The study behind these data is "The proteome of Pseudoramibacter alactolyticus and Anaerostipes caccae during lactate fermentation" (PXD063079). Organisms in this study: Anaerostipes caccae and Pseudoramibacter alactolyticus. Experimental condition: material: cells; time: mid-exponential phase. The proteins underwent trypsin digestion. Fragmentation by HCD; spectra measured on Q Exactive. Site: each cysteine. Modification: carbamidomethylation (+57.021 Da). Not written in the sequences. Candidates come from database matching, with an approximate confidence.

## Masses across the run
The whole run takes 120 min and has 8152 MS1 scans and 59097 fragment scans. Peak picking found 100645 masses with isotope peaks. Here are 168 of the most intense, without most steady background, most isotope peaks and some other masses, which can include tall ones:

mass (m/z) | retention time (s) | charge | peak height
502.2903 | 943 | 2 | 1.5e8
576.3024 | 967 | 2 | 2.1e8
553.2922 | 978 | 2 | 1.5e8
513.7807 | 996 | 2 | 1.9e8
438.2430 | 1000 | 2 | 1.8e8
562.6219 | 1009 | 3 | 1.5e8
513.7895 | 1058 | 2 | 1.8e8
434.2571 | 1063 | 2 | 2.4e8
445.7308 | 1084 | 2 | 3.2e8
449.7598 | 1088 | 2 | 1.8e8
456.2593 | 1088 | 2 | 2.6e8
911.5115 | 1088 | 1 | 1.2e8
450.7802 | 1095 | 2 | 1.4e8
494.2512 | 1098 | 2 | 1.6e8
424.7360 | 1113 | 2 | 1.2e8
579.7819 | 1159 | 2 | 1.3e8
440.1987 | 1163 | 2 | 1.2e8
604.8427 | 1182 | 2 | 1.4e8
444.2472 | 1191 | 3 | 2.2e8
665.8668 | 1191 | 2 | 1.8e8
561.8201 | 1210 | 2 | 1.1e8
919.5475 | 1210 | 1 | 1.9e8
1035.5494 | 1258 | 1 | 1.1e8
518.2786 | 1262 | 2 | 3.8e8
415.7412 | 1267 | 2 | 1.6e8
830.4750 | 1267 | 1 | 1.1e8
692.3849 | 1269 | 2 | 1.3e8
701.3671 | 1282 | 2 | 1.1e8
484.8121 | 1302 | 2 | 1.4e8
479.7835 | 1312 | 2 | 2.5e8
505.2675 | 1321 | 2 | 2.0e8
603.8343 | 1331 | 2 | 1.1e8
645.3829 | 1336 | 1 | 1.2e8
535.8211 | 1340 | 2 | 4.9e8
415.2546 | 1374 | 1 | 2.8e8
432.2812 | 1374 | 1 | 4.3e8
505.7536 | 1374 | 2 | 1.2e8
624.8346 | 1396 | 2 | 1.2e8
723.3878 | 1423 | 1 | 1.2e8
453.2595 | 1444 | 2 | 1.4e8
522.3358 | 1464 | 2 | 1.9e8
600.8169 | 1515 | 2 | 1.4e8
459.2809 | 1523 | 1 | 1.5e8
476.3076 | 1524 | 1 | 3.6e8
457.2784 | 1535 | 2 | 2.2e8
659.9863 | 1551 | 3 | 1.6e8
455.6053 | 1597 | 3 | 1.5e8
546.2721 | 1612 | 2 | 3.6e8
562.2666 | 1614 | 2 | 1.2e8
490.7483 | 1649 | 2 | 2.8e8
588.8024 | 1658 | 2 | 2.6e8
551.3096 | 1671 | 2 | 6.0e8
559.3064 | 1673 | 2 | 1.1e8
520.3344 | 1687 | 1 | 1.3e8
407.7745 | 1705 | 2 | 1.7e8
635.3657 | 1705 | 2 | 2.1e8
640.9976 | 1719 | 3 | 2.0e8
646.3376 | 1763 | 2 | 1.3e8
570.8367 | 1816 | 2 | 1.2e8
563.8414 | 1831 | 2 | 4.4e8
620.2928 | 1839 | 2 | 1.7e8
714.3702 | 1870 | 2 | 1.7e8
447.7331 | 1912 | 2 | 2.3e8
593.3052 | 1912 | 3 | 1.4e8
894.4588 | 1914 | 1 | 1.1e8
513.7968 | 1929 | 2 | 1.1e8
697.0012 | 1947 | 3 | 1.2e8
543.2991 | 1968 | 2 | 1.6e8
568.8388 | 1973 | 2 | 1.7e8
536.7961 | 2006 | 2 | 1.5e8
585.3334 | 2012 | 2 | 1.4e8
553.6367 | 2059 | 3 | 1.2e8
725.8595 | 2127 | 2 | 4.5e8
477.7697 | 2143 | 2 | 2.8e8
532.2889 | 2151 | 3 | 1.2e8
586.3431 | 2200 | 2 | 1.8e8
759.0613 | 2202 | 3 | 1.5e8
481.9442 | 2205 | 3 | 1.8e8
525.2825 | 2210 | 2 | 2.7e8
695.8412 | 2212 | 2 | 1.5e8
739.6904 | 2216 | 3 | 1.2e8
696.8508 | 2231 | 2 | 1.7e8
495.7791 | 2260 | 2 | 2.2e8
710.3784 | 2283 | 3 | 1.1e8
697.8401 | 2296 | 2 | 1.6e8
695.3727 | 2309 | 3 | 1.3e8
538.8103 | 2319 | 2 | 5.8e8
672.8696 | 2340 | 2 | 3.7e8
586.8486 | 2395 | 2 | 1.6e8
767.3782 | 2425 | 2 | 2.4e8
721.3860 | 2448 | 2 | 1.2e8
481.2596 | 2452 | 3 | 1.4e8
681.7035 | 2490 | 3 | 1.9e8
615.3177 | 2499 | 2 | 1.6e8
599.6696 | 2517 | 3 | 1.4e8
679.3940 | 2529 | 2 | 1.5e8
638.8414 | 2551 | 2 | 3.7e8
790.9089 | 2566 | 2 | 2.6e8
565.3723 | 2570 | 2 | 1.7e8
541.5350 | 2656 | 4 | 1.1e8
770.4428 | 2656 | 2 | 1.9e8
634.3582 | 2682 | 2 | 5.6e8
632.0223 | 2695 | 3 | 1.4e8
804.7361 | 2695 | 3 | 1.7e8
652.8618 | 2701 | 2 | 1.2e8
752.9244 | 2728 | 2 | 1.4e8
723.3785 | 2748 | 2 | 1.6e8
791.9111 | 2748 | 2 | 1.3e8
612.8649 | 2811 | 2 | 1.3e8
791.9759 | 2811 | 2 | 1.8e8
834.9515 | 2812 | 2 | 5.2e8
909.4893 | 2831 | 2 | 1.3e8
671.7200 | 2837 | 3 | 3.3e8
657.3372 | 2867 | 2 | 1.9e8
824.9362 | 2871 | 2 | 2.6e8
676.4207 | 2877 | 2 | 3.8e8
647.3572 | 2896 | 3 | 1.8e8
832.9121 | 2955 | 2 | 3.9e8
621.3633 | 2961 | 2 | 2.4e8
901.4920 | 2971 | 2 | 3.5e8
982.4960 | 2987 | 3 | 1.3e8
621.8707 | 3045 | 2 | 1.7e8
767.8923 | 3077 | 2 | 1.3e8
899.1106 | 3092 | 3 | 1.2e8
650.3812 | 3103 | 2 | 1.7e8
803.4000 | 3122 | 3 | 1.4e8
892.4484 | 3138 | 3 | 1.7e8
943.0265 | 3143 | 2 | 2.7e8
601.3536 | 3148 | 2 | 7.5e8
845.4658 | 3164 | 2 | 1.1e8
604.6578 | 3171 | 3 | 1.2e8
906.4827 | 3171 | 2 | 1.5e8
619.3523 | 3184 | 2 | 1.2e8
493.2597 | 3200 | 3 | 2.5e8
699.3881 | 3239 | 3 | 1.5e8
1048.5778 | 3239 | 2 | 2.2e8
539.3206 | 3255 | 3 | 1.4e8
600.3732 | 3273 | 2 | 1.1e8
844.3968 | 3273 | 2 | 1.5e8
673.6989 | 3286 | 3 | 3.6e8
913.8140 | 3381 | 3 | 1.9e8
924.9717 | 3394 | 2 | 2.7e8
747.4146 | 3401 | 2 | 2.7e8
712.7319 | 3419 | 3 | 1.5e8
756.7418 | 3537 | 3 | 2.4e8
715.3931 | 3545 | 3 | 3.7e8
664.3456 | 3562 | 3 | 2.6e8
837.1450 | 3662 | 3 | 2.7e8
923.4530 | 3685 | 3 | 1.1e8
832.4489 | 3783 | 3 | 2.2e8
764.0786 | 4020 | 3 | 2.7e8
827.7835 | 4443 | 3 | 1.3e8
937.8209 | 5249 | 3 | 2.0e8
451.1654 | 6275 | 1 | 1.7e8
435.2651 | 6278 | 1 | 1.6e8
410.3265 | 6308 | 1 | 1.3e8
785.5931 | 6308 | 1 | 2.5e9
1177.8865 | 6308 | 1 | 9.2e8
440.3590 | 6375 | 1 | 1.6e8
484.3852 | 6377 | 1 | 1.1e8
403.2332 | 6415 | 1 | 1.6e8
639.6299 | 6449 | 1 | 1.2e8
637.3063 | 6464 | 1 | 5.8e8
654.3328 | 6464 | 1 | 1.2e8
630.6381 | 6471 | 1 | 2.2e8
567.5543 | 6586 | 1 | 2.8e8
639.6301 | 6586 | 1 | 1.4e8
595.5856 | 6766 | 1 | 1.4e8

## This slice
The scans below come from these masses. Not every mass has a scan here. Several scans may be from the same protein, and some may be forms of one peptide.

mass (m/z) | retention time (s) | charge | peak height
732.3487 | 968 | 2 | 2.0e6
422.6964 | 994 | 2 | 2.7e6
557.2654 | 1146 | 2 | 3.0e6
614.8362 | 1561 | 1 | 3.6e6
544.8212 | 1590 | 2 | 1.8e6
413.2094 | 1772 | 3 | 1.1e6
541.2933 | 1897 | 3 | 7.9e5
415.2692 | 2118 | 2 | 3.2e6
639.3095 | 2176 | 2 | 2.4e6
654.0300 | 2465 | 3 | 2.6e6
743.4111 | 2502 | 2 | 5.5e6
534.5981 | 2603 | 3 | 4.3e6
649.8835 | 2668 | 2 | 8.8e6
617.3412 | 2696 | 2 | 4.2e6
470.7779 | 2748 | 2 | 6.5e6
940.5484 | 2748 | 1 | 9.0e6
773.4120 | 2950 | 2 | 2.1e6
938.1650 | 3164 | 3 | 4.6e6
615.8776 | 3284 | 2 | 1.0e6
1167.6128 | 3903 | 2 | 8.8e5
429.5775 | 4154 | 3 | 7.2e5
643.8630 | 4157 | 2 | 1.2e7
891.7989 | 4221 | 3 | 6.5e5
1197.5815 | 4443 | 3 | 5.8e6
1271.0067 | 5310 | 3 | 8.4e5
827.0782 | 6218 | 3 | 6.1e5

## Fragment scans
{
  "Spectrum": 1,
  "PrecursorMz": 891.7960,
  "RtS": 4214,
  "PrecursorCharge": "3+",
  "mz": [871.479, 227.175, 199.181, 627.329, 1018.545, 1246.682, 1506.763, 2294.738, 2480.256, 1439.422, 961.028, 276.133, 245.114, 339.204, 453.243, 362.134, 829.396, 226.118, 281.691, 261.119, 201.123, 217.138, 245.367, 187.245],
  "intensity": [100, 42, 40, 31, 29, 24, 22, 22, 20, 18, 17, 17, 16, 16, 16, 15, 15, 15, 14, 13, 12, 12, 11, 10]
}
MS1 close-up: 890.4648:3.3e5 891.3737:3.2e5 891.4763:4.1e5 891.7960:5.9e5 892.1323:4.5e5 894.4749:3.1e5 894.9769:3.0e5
Best candidate: ILMETGFVFQNFNLFPHYSVLR with an M+1 precursor (55%)
Matched peaks:
a2 199.18
b2 227.18
internal FQ 276.13
b6-H2O 627.33
y7 871.48
y8 1018.55
y12 1506.76
b21-H2O 2480.26

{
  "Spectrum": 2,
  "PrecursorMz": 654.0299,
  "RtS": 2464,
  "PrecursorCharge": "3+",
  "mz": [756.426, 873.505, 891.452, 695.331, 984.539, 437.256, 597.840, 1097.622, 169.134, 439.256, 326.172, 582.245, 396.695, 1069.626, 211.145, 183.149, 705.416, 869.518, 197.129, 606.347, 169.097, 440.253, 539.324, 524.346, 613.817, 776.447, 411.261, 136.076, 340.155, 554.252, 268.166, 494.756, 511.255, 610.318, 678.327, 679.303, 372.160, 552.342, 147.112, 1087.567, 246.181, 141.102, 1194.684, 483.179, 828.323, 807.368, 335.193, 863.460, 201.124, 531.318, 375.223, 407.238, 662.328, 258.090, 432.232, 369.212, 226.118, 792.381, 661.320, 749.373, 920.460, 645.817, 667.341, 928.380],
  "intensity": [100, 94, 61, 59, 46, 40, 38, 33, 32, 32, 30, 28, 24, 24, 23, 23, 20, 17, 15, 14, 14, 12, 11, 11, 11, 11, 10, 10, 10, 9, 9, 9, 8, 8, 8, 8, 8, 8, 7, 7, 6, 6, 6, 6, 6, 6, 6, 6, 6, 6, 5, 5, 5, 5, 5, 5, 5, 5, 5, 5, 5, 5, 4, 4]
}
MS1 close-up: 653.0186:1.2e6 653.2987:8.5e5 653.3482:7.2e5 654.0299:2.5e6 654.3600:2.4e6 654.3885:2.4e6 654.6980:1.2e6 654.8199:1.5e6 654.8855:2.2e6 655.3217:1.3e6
Best candidate: CQHGVIPVPVPAVTAVTSK (99%)
Matched peaks:
y1 147.11
internal VPA 268.17
y3 335.19
internal PAVT 369.21
b7++ 396.70
internal HGVI 407.24
y9++ 437.26
internal PAVTA 440.25
b4 483.18
b9++ 494.76
a5 554.25
b5 582.25
y6 606.35
b6 695.33
y7 705.42
y8 776.45
b7 792.38
a8 863.46
y9 873.51
b8 891.45
y11 1069.63
b10 1087.57

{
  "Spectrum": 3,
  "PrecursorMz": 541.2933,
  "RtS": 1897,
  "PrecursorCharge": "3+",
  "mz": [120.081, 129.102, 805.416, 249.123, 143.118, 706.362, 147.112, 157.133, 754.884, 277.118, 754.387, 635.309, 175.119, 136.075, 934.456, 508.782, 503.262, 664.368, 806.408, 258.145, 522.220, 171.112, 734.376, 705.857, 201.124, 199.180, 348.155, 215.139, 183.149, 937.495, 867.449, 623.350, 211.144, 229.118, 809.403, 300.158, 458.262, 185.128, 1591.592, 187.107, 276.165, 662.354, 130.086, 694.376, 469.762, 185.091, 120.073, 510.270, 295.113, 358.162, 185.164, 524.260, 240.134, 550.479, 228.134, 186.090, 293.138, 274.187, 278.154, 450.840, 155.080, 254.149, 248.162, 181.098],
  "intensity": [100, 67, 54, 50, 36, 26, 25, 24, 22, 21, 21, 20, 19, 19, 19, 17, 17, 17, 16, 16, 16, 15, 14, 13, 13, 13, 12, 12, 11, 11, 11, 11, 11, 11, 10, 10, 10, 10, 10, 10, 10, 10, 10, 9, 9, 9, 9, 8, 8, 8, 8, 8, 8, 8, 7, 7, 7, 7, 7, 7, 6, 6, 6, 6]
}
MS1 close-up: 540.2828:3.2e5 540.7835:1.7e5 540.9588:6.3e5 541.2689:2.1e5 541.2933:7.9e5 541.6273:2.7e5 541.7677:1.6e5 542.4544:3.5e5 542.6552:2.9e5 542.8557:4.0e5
Best candidate: IPSASVEKDASFLEK with an M+1 precursor (99%)
Matched peaks:
imm F 120.08
y1-H2O 129.10
y1-NH3 130.09
y1 147.11
a2 183.15
b2 211.14
y2-H2O 258.15
y14+++ 503.26
y6 694.38
y13++ 705.86
y13++ M+1 706.36
y14++ 754.39
y14++ M+1 754.88
y7 809.40
y8 937.50

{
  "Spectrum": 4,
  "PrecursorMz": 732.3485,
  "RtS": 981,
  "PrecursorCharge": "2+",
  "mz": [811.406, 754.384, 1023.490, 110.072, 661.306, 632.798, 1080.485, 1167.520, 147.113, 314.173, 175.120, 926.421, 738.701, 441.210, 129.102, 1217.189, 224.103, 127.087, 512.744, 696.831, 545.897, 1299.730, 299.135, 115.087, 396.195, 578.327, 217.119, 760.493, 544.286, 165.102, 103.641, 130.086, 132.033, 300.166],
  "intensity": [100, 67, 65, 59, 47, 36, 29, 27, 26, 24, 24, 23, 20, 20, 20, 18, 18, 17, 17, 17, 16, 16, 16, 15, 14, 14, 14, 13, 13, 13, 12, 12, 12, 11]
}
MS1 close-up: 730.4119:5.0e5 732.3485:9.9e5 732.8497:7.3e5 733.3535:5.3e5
Best candidate: no peptide assigned

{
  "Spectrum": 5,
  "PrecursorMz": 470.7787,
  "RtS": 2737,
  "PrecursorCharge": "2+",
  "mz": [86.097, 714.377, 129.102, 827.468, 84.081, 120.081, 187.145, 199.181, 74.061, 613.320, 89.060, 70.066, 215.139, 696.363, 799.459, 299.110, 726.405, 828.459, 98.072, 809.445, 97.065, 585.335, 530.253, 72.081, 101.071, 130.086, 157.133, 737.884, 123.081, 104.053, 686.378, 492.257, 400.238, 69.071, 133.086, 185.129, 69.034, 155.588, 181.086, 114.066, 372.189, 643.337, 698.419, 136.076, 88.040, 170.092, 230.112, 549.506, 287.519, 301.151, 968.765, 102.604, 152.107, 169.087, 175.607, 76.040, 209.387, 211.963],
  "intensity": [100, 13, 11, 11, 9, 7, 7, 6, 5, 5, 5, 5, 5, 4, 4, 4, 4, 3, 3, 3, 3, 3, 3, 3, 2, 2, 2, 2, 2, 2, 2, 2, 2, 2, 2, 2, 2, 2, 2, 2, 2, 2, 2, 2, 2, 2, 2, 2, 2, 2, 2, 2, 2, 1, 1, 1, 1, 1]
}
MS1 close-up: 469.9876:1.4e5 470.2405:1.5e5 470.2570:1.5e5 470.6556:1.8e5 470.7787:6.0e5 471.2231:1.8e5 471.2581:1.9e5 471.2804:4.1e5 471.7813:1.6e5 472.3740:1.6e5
Best candidate: ITIDHITK (85%)
Matched peaks:
imm T 74.06
imm K-NH3 84.08
imm L/I 86.10
imm D 88.04
y1-H2O 129.10
y1-NH3 130.09
a2 187.15
b2 215.14
y5 613.32
y6 726.41
y7-H2O 809.45
y7 827.47

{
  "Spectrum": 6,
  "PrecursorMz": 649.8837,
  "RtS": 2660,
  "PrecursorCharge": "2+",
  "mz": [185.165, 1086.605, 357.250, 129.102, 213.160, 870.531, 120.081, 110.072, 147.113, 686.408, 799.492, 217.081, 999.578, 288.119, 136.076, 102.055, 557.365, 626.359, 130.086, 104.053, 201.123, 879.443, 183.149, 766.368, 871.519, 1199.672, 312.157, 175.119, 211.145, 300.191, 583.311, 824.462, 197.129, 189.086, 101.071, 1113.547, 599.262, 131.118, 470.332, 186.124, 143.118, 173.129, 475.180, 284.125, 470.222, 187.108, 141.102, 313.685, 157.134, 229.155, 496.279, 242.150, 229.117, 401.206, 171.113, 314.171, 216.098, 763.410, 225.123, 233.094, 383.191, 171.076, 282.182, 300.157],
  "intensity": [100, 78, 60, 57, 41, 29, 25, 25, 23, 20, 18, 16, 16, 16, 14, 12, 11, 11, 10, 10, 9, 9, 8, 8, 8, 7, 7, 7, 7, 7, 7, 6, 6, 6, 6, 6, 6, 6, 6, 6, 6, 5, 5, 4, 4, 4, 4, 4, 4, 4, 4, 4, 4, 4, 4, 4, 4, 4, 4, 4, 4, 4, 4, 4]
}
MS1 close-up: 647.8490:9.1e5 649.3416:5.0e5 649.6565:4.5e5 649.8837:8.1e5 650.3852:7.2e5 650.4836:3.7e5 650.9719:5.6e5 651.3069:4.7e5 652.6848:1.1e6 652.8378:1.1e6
Best candidate: VLSEALESLPIK (99%)
Matched peaks:
imm E 102.06
y1-H2O 129.10
y1-NH3 130.09
y1 147.11
internal LS-CO 173.13
internal LP-CO 183.15
a2 185.17
internal SE-CO 189.09
internal LS 201.12
internal LP 211.15
b2 213.16
internal SE 217.08
b3-H2O 282.18
internal SEA 288.12
b3 300.19
internal EAL 314.17
y3 357.25
internal LSEA 401.21
y4 470.33
y5 557.37
y6 686.41
y7 799.49
y8 870.53
y9 999.58
y10 1086.61

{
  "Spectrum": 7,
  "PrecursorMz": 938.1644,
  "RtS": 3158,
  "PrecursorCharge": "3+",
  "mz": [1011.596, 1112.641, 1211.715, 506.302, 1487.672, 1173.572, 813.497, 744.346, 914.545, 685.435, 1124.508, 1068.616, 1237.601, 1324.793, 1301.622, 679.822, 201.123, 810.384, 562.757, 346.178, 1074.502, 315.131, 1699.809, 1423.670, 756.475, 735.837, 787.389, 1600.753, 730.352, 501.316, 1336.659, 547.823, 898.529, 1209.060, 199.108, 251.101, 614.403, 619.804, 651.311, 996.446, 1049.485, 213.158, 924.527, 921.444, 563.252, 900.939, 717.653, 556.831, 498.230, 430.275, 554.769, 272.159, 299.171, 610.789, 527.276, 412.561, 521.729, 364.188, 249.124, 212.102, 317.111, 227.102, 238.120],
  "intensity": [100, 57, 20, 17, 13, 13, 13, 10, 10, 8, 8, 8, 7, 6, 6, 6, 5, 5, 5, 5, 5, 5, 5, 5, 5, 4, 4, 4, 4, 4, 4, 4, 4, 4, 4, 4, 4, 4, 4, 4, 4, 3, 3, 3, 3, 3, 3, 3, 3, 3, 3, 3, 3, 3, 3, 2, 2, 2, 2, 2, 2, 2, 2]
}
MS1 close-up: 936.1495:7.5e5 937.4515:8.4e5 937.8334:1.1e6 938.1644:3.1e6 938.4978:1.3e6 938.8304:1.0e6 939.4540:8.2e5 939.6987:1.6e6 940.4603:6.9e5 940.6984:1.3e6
Best candidate: YSIPLHM[Oxidation]TDVQGELVTPTGAAIAAAIR with an M+1 precursor (85%) / YSIPLH[Oxidation]MTDVQGELVTPTGAAIAAAIR with an M+1 precursor (10%) / YSIP[Oxidation]LHMTDVQGELVTPTGAAIAAAIR with an M+1 precursor (5%)
Matched peaks, assuming the first:
internal TP 199.11
internal SI 201.12
internal LV 213.16
b2 251.10
internal QGE 315.13
b3-H2O 346.18
b3 364.19
y4 430.28
y5 501.32
y11++ 506.30
y12-H2O++ 547.82
y12++ 556.83
y6 614.40
b11++ 651.31
b12++ 679.82
y7 685.44
b13-NH3++ 735.84
b13++ 744.35
y8 756.48
y9 813.50
b16++ 900.94
y10 914.55
y11 1011.60
b9 1074.50
y12 1112.64
b10 1173.57
y13 1211.72
b11 1301.62
y14 1324.79
b13 1487.67
b14 1600.75
b15 1699.81

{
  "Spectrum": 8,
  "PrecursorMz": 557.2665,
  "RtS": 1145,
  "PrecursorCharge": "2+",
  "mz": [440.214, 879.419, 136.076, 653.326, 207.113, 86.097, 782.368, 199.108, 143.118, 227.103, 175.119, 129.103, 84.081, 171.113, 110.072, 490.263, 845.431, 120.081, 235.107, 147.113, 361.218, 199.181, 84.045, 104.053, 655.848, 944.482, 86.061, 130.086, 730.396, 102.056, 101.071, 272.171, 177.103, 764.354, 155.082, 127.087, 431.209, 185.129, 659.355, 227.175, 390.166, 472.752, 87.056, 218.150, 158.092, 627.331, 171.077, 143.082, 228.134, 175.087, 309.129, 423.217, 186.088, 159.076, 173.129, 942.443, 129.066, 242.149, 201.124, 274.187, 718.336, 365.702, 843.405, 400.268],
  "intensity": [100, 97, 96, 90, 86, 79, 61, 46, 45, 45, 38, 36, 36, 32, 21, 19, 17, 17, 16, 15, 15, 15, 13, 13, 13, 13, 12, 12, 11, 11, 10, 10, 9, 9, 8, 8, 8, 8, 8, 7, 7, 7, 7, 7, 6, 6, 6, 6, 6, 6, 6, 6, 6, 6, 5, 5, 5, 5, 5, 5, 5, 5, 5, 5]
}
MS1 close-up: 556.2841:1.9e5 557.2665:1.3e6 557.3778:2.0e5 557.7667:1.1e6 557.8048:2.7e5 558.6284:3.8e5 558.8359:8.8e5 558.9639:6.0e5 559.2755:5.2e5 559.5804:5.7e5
Best candidate: AYPEYESVR (99%)
Matched peaks:
imm E-H2O 84.05
imm E 102.06
imm Y 136.08
y1-NH3 158.09
y1 175.12
internal PE-CO 199.11
a2 207.11
internal PE 227.10
b2 235.11
y2 274.19
y3 361.22
internal YPE 390.17
y7-H2O++ 431.21
y7++ 440.21
y4 490.26
y5 653.33
y6-H2O 764.35
y6 782.37
y7 879.42

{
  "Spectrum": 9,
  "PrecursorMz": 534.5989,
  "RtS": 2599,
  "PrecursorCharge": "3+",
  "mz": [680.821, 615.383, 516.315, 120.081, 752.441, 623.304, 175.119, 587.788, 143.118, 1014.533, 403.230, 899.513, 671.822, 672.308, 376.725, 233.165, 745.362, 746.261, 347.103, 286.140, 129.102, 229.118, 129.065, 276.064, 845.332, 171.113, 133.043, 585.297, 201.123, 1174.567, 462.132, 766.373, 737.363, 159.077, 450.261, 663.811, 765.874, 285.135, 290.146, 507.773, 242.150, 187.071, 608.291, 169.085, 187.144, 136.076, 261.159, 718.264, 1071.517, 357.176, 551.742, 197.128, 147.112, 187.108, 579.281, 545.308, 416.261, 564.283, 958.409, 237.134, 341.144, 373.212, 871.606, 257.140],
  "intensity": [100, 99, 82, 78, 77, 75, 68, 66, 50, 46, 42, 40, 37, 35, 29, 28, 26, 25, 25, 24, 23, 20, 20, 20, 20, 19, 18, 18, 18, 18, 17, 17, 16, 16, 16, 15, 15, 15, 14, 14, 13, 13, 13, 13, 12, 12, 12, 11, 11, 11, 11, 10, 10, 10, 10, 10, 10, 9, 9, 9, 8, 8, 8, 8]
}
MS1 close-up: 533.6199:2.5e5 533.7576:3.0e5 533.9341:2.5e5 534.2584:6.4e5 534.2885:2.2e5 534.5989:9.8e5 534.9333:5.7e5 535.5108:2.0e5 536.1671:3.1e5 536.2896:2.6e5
Best candidate: AGLDACDFHVILDR (99%)
Matched peaks:
imm F 120.08
b2 129.07
imm C(cam) 133.04
internal GL-CO 143.12
internal DA-CO 159.08
internal GL 171.11
y1 175.12
internal DA 187.07
internal LD-CO 201.12
internal LD 229.12
internal HV 237.13
b3 242.15
internal FH-CO 257.14
internal CD 276.06
internal FH 285.14
internal GLD 286.14
y2 290.15
internal DAC 347.10
b4 357.18
y6++ 376.73
y3 403.23
y7++ 450.26
internal DACD 462.13
y8++ 507.77
y4 516.32
y9-NH3++ 579.28
y9++ 587.79
y5 615.38
y10++ 623.30
y11-NH3++ 672.31
y11++ 680.82
y12++ 737.36
y6 752.44
y13++ 765.87
y13++ M+1 766.37
y7 899.51
y8 1014.53
y9 1174.57

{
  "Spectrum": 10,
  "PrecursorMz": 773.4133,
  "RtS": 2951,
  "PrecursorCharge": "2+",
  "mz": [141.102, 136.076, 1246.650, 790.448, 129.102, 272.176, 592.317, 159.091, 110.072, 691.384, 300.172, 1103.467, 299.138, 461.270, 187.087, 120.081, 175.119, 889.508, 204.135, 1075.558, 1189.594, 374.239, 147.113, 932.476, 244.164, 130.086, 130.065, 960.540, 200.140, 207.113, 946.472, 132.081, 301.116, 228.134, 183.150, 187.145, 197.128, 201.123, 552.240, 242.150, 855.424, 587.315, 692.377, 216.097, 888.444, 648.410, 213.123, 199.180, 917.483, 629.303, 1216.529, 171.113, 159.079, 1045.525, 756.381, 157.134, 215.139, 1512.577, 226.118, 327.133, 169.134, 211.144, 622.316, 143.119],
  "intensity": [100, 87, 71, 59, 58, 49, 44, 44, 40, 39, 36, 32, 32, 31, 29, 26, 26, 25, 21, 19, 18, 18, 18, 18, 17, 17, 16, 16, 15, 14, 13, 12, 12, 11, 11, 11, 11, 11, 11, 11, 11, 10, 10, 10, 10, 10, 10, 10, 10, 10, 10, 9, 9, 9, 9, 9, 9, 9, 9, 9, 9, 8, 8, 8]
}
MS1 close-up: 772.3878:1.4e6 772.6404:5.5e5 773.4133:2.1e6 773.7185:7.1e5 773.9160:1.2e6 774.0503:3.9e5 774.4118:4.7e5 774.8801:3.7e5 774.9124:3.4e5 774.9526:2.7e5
Best candidate: LWGNDAVVVMSGIGK (99%)
Matched peaks:
y1-H2O 129.10
y1-NH3 130.09
y1 147.11
imm W 159.09
y2 204.14
internal GIG 228.13
a2 272.18
b2 300.17
internal NDA 301.12
y4 374.24
y5 461.27
y6 592.32
y7 691.38
b7 756.38
y8 790.45
b8 855.42
y9 889.51
y10 960.54
y13 1246.65

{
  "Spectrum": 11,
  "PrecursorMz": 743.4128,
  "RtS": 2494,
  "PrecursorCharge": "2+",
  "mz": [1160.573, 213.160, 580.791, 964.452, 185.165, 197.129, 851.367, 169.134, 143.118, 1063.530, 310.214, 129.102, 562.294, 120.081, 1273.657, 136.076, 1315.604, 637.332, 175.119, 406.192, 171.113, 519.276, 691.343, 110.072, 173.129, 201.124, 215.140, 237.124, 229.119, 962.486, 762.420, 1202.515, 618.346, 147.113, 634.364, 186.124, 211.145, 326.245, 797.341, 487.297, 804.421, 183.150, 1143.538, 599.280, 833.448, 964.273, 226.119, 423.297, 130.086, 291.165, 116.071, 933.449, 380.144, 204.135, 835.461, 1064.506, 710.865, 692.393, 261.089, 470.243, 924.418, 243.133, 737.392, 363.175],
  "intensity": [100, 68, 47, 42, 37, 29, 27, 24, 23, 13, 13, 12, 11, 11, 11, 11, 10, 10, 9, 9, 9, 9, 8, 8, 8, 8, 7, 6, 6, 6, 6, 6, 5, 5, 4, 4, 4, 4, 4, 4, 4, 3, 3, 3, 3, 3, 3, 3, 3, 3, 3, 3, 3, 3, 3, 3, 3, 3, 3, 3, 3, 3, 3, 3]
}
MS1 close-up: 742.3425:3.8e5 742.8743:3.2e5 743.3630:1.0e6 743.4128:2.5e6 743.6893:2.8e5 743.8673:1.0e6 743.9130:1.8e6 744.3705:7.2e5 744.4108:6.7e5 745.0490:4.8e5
Best candidate: VIIPVLCEGSGSVR (99%)
Matched peaks:
internal PV-CO 169.13
y1 175.12
internal IP-CO 183.15
a2 185.17
internal PV 197.13
internal IP 211.15
b2 213.16
internal IPV 310.21
b3 326.25
b4 423.30
internal PVLC 470.24
y6 562.29
y11++ 580.79
y12++ 637.33
y7 691.34
y8 851.37
y9 964.45
y10 1063.53
y11-NH3 1143.54
y11 1160.57
y12 1273.66

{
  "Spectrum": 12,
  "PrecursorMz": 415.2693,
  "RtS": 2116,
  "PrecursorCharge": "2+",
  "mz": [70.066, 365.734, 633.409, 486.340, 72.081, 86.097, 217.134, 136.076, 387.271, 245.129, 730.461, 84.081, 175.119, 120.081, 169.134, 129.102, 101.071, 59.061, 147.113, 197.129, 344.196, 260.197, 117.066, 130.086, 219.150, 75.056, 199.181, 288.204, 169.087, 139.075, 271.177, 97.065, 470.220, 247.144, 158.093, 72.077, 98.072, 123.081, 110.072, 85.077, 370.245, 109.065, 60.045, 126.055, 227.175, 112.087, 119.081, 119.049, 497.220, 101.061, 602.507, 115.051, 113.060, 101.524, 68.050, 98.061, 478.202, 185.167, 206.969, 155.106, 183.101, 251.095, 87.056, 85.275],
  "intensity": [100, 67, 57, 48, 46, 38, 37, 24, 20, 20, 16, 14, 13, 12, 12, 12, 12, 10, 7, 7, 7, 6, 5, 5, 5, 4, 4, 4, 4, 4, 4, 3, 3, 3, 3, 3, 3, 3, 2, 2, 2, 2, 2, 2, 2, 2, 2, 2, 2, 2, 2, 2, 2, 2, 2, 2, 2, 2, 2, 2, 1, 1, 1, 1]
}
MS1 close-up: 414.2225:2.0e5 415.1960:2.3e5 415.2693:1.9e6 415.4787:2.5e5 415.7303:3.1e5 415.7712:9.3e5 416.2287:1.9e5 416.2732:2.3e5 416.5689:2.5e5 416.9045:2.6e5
Best candidate: VPFVVLR (99%)
Matched peaks:
imm P 70.07
imm V 72.08
imm L/I 86.10
imm R-NH3 112.09
imm F 120.08
y1-NH3 158.09
a2 169.13
y1 175.12
b2 197.13
internal PF-CO 217.13
internal FV-CO 219.15
internal PF 245.13
internal FV 247.14
y2-NH3 271.18
y2 288.20
b3 344.20
y6++ 365.73
y3-NH3 370.25
y3 387.27
y4 486.34
y5 633.41
y6 730.46

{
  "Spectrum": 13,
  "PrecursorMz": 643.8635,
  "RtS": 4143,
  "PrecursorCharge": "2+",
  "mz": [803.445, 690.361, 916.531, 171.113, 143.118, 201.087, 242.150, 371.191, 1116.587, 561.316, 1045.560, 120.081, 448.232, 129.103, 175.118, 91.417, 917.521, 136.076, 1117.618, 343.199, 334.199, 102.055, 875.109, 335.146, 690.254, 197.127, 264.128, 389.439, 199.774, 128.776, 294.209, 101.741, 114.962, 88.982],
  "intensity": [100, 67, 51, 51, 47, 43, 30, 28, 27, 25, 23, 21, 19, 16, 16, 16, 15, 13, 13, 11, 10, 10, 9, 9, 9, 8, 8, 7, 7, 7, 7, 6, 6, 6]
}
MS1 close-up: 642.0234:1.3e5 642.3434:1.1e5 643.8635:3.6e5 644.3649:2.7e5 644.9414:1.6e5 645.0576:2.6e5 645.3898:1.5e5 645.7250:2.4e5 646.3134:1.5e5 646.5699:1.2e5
Best candidate: GLAEILEILCR (99%)
Matched peaks:
imm E 102.06
a2 143.12
b2 171.11
y1 175.12
internal AE 201.09
b3 242.15
y2 335.15
a4 343.20
b4 371.19
y3 448.23
y4 561.32
y5 690.36
y6 803.45
y7 916.53
y8 1045.56
y9 1116.59

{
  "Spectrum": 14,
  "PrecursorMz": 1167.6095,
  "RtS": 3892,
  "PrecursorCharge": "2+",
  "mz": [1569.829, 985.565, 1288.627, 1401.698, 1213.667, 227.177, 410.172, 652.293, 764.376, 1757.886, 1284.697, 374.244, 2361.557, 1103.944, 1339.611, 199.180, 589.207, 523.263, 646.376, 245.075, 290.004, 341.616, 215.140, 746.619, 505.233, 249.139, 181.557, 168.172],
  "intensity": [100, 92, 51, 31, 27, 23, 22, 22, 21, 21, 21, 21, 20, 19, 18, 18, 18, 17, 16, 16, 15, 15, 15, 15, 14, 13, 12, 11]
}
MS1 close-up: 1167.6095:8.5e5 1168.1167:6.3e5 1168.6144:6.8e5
Best candidate: ILFFDEPTSALDPELTGEVLK (90%)
Matched peaks:
a2 199.18
internal LT 215.14
b2 227.18
internal DE 245.08
b3 374.24
internal FFD 410.17
y6 646.38
y9 985.57
y11 1213.67
y12 1284.70
y15 1569.83

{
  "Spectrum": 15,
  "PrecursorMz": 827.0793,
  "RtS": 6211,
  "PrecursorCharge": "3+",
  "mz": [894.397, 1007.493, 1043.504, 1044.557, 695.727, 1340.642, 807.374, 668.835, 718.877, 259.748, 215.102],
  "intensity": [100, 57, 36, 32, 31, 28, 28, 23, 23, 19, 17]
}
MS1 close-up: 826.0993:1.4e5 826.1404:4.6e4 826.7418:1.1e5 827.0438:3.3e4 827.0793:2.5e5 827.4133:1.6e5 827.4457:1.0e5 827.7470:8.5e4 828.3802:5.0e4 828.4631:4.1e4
Best candidate: IGIIGAMEEEVESLISSMENAQK with an M+1 precursor (60%)
Matched peaks:
y12++ 668.84
y7 807.37
y8 894.40
y9 1007.49
b10 1043.50
b13-H2O 1340.64

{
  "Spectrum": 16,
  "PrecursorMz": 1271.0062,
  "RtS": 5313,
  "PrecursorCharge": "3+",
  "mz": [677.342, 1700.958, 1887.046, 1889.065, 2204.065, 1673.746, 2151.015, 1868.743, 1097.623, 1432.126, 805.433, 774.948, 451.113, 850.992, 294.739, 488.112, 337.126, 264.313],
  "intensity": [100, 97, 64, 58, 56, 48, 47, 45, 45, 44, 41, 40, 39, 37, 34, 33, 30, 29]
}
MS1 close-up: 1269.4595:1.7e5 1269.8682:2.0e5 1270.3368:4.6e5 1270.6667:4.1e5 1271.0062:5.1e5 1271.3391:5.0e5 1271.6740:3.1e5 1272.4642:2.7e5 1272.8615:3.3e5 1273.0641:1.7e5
Best candidate: ISYSGGADAYNIAEIVGAGIWPVTVATTLLKPGGYQR with an M+2 precursor (55%)
Matched peaks:
y6 677.34
y7 805.43
y16++ 850.99
y16 1700.96
y17 1887.05

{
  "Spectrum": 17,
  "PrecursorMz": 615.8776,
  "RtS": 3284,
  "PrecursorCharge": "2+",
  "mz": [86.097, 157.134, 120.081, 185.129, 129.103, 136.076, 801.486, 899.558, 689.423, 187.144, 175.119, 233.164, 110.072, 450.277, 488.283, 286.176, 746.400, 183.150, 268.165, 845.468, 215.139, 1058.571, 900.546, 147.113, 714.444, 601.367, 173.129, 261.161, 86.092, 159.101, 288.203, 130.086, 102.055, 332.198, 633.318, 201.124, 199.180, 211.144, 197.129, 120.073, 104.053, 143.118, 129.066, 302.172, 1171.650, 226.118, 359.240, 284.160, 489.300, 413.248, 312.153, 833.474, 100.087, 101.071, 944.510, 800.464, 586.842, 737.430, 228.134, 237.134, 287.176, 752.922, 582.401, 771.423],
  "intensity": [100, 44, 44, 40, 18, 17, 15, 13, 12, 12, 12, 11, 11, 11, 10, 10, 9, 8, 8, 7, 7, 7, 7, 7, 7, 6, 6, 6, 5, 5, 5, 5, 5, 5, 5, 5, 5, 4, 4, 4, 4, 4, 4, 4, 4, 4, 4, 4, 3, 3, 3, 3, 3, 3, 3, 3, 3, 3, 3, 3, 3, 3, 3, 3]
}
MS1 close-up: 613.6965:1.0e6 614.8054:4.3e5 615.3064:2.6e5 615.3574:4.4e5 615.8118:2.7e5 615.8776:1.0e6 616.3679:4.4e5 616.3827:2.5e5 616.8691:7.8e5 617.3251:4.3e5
Best candidate: ALFPLSISLAAK (90%)
Matched peaks:
imm L/I 86.10
imm F 120.08
y1-H2O 129.10
y1-NH3 130.09
y1 147.11
a2 157.13
internal PL-CO 183.15
b2 185.13
y2-NH3 201.12
internal PL 211.14
internal LF-CO 233.16
internal LF 261.16
b3 332.20
y9++ 450.28
y5 489.30
y7 689.42
y9 899.56

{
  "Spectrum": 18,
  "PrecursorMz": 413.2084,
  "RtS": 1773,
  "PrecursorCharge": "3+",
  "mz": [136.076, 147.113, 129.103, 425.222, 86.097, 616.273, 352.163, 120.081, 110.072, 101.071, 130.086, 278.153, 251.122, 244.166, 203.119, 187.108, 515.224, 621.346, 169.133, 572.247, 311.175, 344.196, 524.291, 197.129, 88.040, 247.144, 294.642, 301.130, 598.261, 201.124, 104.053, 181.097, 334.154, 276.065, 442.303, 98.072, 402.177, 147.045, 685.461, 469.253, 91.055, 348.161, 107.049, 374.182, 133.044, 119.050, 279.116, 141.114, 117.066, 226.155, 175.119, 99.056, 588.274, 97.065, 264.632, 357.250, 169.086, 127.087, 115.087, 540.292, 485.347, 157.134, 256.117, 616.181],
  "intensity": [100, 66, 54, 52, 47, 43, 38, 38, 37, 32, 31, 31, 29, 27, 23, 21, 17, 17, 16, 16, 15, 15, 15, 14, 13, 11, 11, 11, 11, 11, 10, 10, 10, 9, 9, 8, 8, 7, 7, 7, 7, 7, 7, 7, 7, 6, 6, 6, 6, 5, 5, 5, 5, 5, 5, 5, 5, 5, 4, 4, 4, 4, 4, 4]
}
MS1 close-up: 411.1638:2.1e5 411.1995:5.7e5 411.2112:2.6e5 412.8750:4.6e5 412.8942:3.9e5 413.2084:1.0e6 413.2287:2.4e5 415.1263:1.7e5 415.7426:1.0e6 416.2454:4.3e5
Best candidate: DVHYTPVFMK with an M+1 precursor (99%)
Matched peaks:
a1 88.04
imm M 104.05
imm H 110.07
imm F 120.08
y1-H2O 129.10
y1-NH3 130.09
imm Y 136.08
y1 147.11
internal PV-CO 169.13
a2 187.11
internal PV 197.13
internal VF 247.14
internal FM-CO 251.12
y2 278.15
internal FM 279.12
internal HY 301.13
y5++ 311.18
b3-H2O 334.15
internal PVF 344.20
b6-H2O++ 348.16
b3 352.16
internal HYT 402.18
y3 425.22
b4 515.22
y4 524.29
a5 588.27
b5-H2O 598.26
b5 616.27
y5 621.35

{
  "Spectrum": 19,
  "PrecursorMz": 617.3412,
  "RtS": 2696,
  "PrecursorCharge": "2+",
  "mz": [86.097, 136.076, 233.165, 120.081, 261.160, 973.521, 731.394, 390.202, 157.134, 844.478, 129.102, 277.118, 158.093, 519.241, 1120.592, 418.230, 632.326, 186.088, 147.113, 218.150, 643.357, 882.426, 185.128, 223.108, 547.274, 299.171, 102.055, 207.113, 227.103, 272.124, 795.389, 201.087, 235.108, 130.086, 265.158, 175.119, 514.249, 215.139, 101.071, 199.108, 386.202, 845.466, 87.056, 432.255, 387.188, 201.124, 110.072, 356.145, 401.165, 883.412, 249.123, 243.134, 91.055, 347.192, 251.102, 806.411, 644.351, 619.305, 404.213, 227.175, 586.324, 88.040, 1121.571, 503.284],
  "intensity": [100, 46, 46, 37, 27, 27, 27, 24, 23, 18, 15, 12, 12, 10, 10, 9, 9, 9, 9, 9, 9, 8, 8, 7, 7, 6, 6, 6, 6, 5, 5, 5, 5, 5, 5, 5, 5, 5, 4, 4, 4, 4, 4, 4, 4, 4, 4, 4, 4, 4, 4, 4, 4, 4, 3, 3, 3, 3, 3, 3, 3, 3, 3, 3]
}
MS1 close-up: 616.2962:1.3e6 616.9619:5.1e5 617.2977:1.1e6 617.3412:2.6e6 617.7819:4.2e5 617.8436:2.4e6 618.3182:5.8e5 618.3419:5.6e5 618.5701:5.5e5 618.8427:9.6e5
Best candidate: IFEILAEAEAK (99%)
Matched peaks:
imm L/I 86.10
imm E 102.06
imm F 120.08
y1-H2O 129.10
y1-NH3 130.09
y1 147.11
internal LA-CO 157.13
internal LA 185.13
internal AE 201.09
y2-NH3 201.12
internal EI-CO 215.14
y2 218.15
internal IL 227.18
a2 233.17
internal EI 243.13
internal FE-CO 249.12
b2 261.16
internal AEA 272.12
internal FE 277.12
y3 347.19
b3 390.20
internal AEAE 401.17
y4 418.23
b4 503.28
y5 547.27
y7 731.39
y8 844.48
y9 973.52
y10 1120.59

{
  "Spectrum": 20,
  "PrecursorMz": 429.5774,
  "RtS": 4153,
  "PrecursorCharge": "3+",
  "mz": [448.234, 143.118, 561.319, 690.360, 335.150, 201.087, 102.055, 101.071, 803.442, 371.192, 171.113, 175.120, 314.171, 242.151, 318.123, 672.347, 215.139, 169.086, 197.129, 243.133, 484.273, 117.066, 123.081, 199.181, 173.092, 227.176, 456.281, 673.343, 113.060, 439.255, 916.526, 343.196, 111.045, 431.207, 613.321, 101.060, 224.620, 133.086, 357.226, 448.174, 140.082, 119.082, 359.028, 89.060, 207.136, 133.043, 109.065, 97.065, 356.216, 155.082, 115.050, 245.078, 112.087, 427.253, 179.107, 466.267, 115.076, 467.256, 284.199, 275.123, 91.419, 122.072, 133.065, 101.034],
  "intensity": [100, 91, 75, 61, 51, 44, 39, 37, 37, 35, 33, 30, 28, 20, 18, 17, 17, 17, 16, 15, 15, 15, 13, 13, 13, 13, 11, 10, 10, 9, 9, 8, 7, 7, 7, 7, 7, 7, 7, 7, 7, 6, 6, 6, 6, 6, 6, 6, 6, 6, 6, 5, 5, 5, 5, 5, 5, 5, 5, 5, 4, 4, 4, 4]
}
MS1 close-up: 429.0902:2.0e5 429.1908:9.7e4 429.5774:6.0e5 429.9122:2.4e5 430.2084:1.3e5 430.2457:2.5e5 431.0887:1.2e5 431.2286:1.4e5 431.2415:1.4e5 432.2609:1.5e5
The same neutral mass as scan 13, at another charge and at about the same time. Recurring here: scan 13's b4, y1, y2, y3, y4, y5, y6 and y7.
Best candidate: GLAEILEILCR (99%)
Matched peaks:
imm E 102.06
imm R-NH3 112.09
imm C(cam) 133.04
a2 143.12
b2 171.11
internal AE-CO 173.09
y1 175.12
internal IL-CO 199.18
internal AE 201.09
internal EI-CO 215.14
y3++ 224.62
internal IL 227.18
b3 242.15
internal EI 243.13
internal LAE 314.17
y2-NH3 318.12
y2 335.15
a4 343.20
internal EIL 356.22
b4 371.19
internal LAEI 427.25
y3-NH3 431.21
y3 448.23
a5 456.28
b5-H2O 466.27
b5 484.27
y4 561.32
y5-H2O 672.35
y5-NH3 673.34
y5 690.36
y6 803.44
y7 916.53

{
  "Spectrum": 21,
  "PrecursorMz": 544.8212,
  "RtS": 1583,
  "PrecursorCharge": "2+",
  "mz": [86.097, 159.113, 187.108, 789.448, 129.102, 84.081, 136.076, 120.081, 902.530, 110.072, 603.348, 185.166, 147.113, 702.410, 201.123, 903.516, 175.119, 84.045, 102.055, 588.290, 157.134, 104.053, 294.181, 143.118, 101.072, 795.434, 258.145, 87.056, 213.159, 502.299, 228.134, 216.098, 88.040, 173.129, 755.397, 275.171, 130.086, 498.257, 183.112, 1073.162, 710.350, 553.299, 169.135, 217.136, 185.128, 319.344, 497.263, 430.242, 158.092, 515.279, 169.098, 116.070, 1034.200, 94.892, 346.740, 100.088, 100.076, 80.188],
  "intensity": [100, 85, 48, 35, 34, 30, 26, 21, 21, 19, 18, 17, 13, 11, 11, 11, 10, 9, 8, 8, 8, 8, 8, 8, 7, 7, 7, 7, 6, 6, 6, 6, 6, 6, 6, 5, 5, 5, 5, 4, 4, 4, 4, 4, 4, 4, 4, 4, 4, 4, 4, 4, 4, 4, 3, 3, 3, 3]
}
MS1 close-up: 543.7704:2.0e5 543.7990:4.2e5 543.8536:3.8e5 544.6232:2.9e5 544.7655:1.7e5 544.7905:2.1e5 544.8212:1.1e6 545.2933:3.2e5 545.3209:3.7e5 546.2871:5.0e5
Best candidate: SVLSVTNLQK (99%)
Matched peaks:
imm Q-NH3 84.05
imm K-NH3 84.08
imm L/I 86.10
imm N 87.06
imm Q 101.07
y1-H2O 129.10
y1-NH3 130.09
y1 147.11
a2 159.11
b2-H2O 169.10
internal LS-CO 173.13
internal LS-H2O 183.11
internal VL-CO 185.17
b2 187.11
internal LS 201.12
internal VL 213.16
internal TN 216.10
internal NL 228.13
y2-NH3 258.15
y2 275.17
y4 502.30
y5 603.35
y6 702.41
y7 789.45
y8 902.53

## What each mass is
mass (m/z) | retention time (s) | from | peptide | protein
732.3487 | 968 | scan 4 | not assigned | -
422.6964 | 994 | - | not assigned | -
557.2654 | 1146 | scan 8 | AYPEYESVR | larC
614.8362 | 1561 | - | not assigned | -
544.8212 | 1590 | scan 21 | SVLSVTNLQK | ABC transporter, ATP-binding protein (B0M9G4)
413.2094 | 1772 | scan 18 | DVHYTPVFMK with an M+1 precursor | larC
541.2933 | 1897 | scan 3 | IPSASVEKDASFLEK with an M+1 precursor | Selenate reductase, YgfK subunit (B0MJG9)
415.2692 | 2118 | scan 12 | VPFVVLR | mtnN
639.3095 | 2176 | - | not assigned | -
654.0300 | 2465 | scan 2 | CQHGVIPVPVPAVTAVTSK | larC
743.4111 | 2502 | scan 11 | VIIPVLCEGSGSVR | larC
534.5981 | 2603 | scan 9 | AGLDACDFHVILDR | larC
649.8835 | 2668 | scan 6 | VLSEALESLPIK | larC
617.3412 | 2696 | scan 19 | IFEILAEAEAK | larC
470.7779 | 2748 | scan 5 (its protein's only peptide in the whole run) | ITIDHITK | ABC transporter, ATP-binding protein (B0MHM8) (rests on one peptide)
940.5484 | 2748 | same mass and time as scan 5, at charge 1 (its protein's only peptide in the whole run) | ITIDHITK | ABC transporter, ATP-binding protein (B0MHM8) (rests on one peptide)
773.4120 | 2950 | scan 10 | LWGNDAVVVMSGIGK | mtnN
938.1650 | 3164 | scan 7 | YSIPLHM[Oxidation]TDVQGELVTPTGAAIAAAIR with an M+1 precursor (site uncertain) | larC
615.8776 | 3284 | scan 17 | ALFPLSISLAAK | Selenate reductase, YgfK subunit (B0MJG9)
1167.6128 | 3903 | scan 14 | ILFFDEPTSALDPELTGEVLK | ABC transporter, ATP-binding protein (B0M9G4)
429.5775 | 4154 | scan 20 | GLAEILEILCR | larC
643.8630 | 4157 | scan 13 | GLAEILEILCR | larC
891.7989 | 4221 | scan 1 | ILMETGFVFQNFNLFPHYSVLR with an M+1 precursor (uncertain) | ABC transporter, ATP-binding protein (B0M9G4), if the peptide is right
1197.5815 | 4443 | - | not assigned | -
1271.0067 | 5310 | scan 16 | ISYSGGADAYNIAEIVGAGIWPVTVATTLLKPGGYQR with an M+2 precursor (uncertain) | Selenate reductase, YgfK subunit (B0MJG9), if the peptide is right
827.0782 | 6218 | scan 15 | IGIIGAMEEEVESLISSMENAQK with an M+1 precursor (uncertain) | mtnN, if the peptide is right

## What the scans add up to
- Scans 2, 6, 7, 8, 9, 11, 13, 18, 19 and 20: 9 peptides of Pyridinium-3,5-bisthiocarboxylic acid mononucleotide nickel insertion protein (larC, B0MEE6, Anaerostipes caccae). These scans cover residues 31-42, 54-67, 102-112, 126-136, 174-233, 308-317 and 387-395 of its 420 residues.
- Scans 3 and 17: 2 peptides of Selenate reductase, YgfK subunit (ANACAC_03781, B0MJG9, Anaerostipes caccae). These scans cover residues 329-340 and 587-601 of its 999 residues. Scan 16 may belong here too.
- Scans 10 and 12: 2 peptides of adenosylhomocysteine nucleosidase (mtnN, B0MH82, Anaerostipes caccae). These scans cover residues 38-52 and 189-195 of its 238 residues. Scan 15 may belong here too.
- Scans 14 and 21: 2 peptides of ABC transporter, ATP-binding protein (ANACAC_00132, B0M9G4, Anaerostipes caccae). These scans cover residues 2-11 and 168-188 of its 253 residues. Scan 1 may belong here too.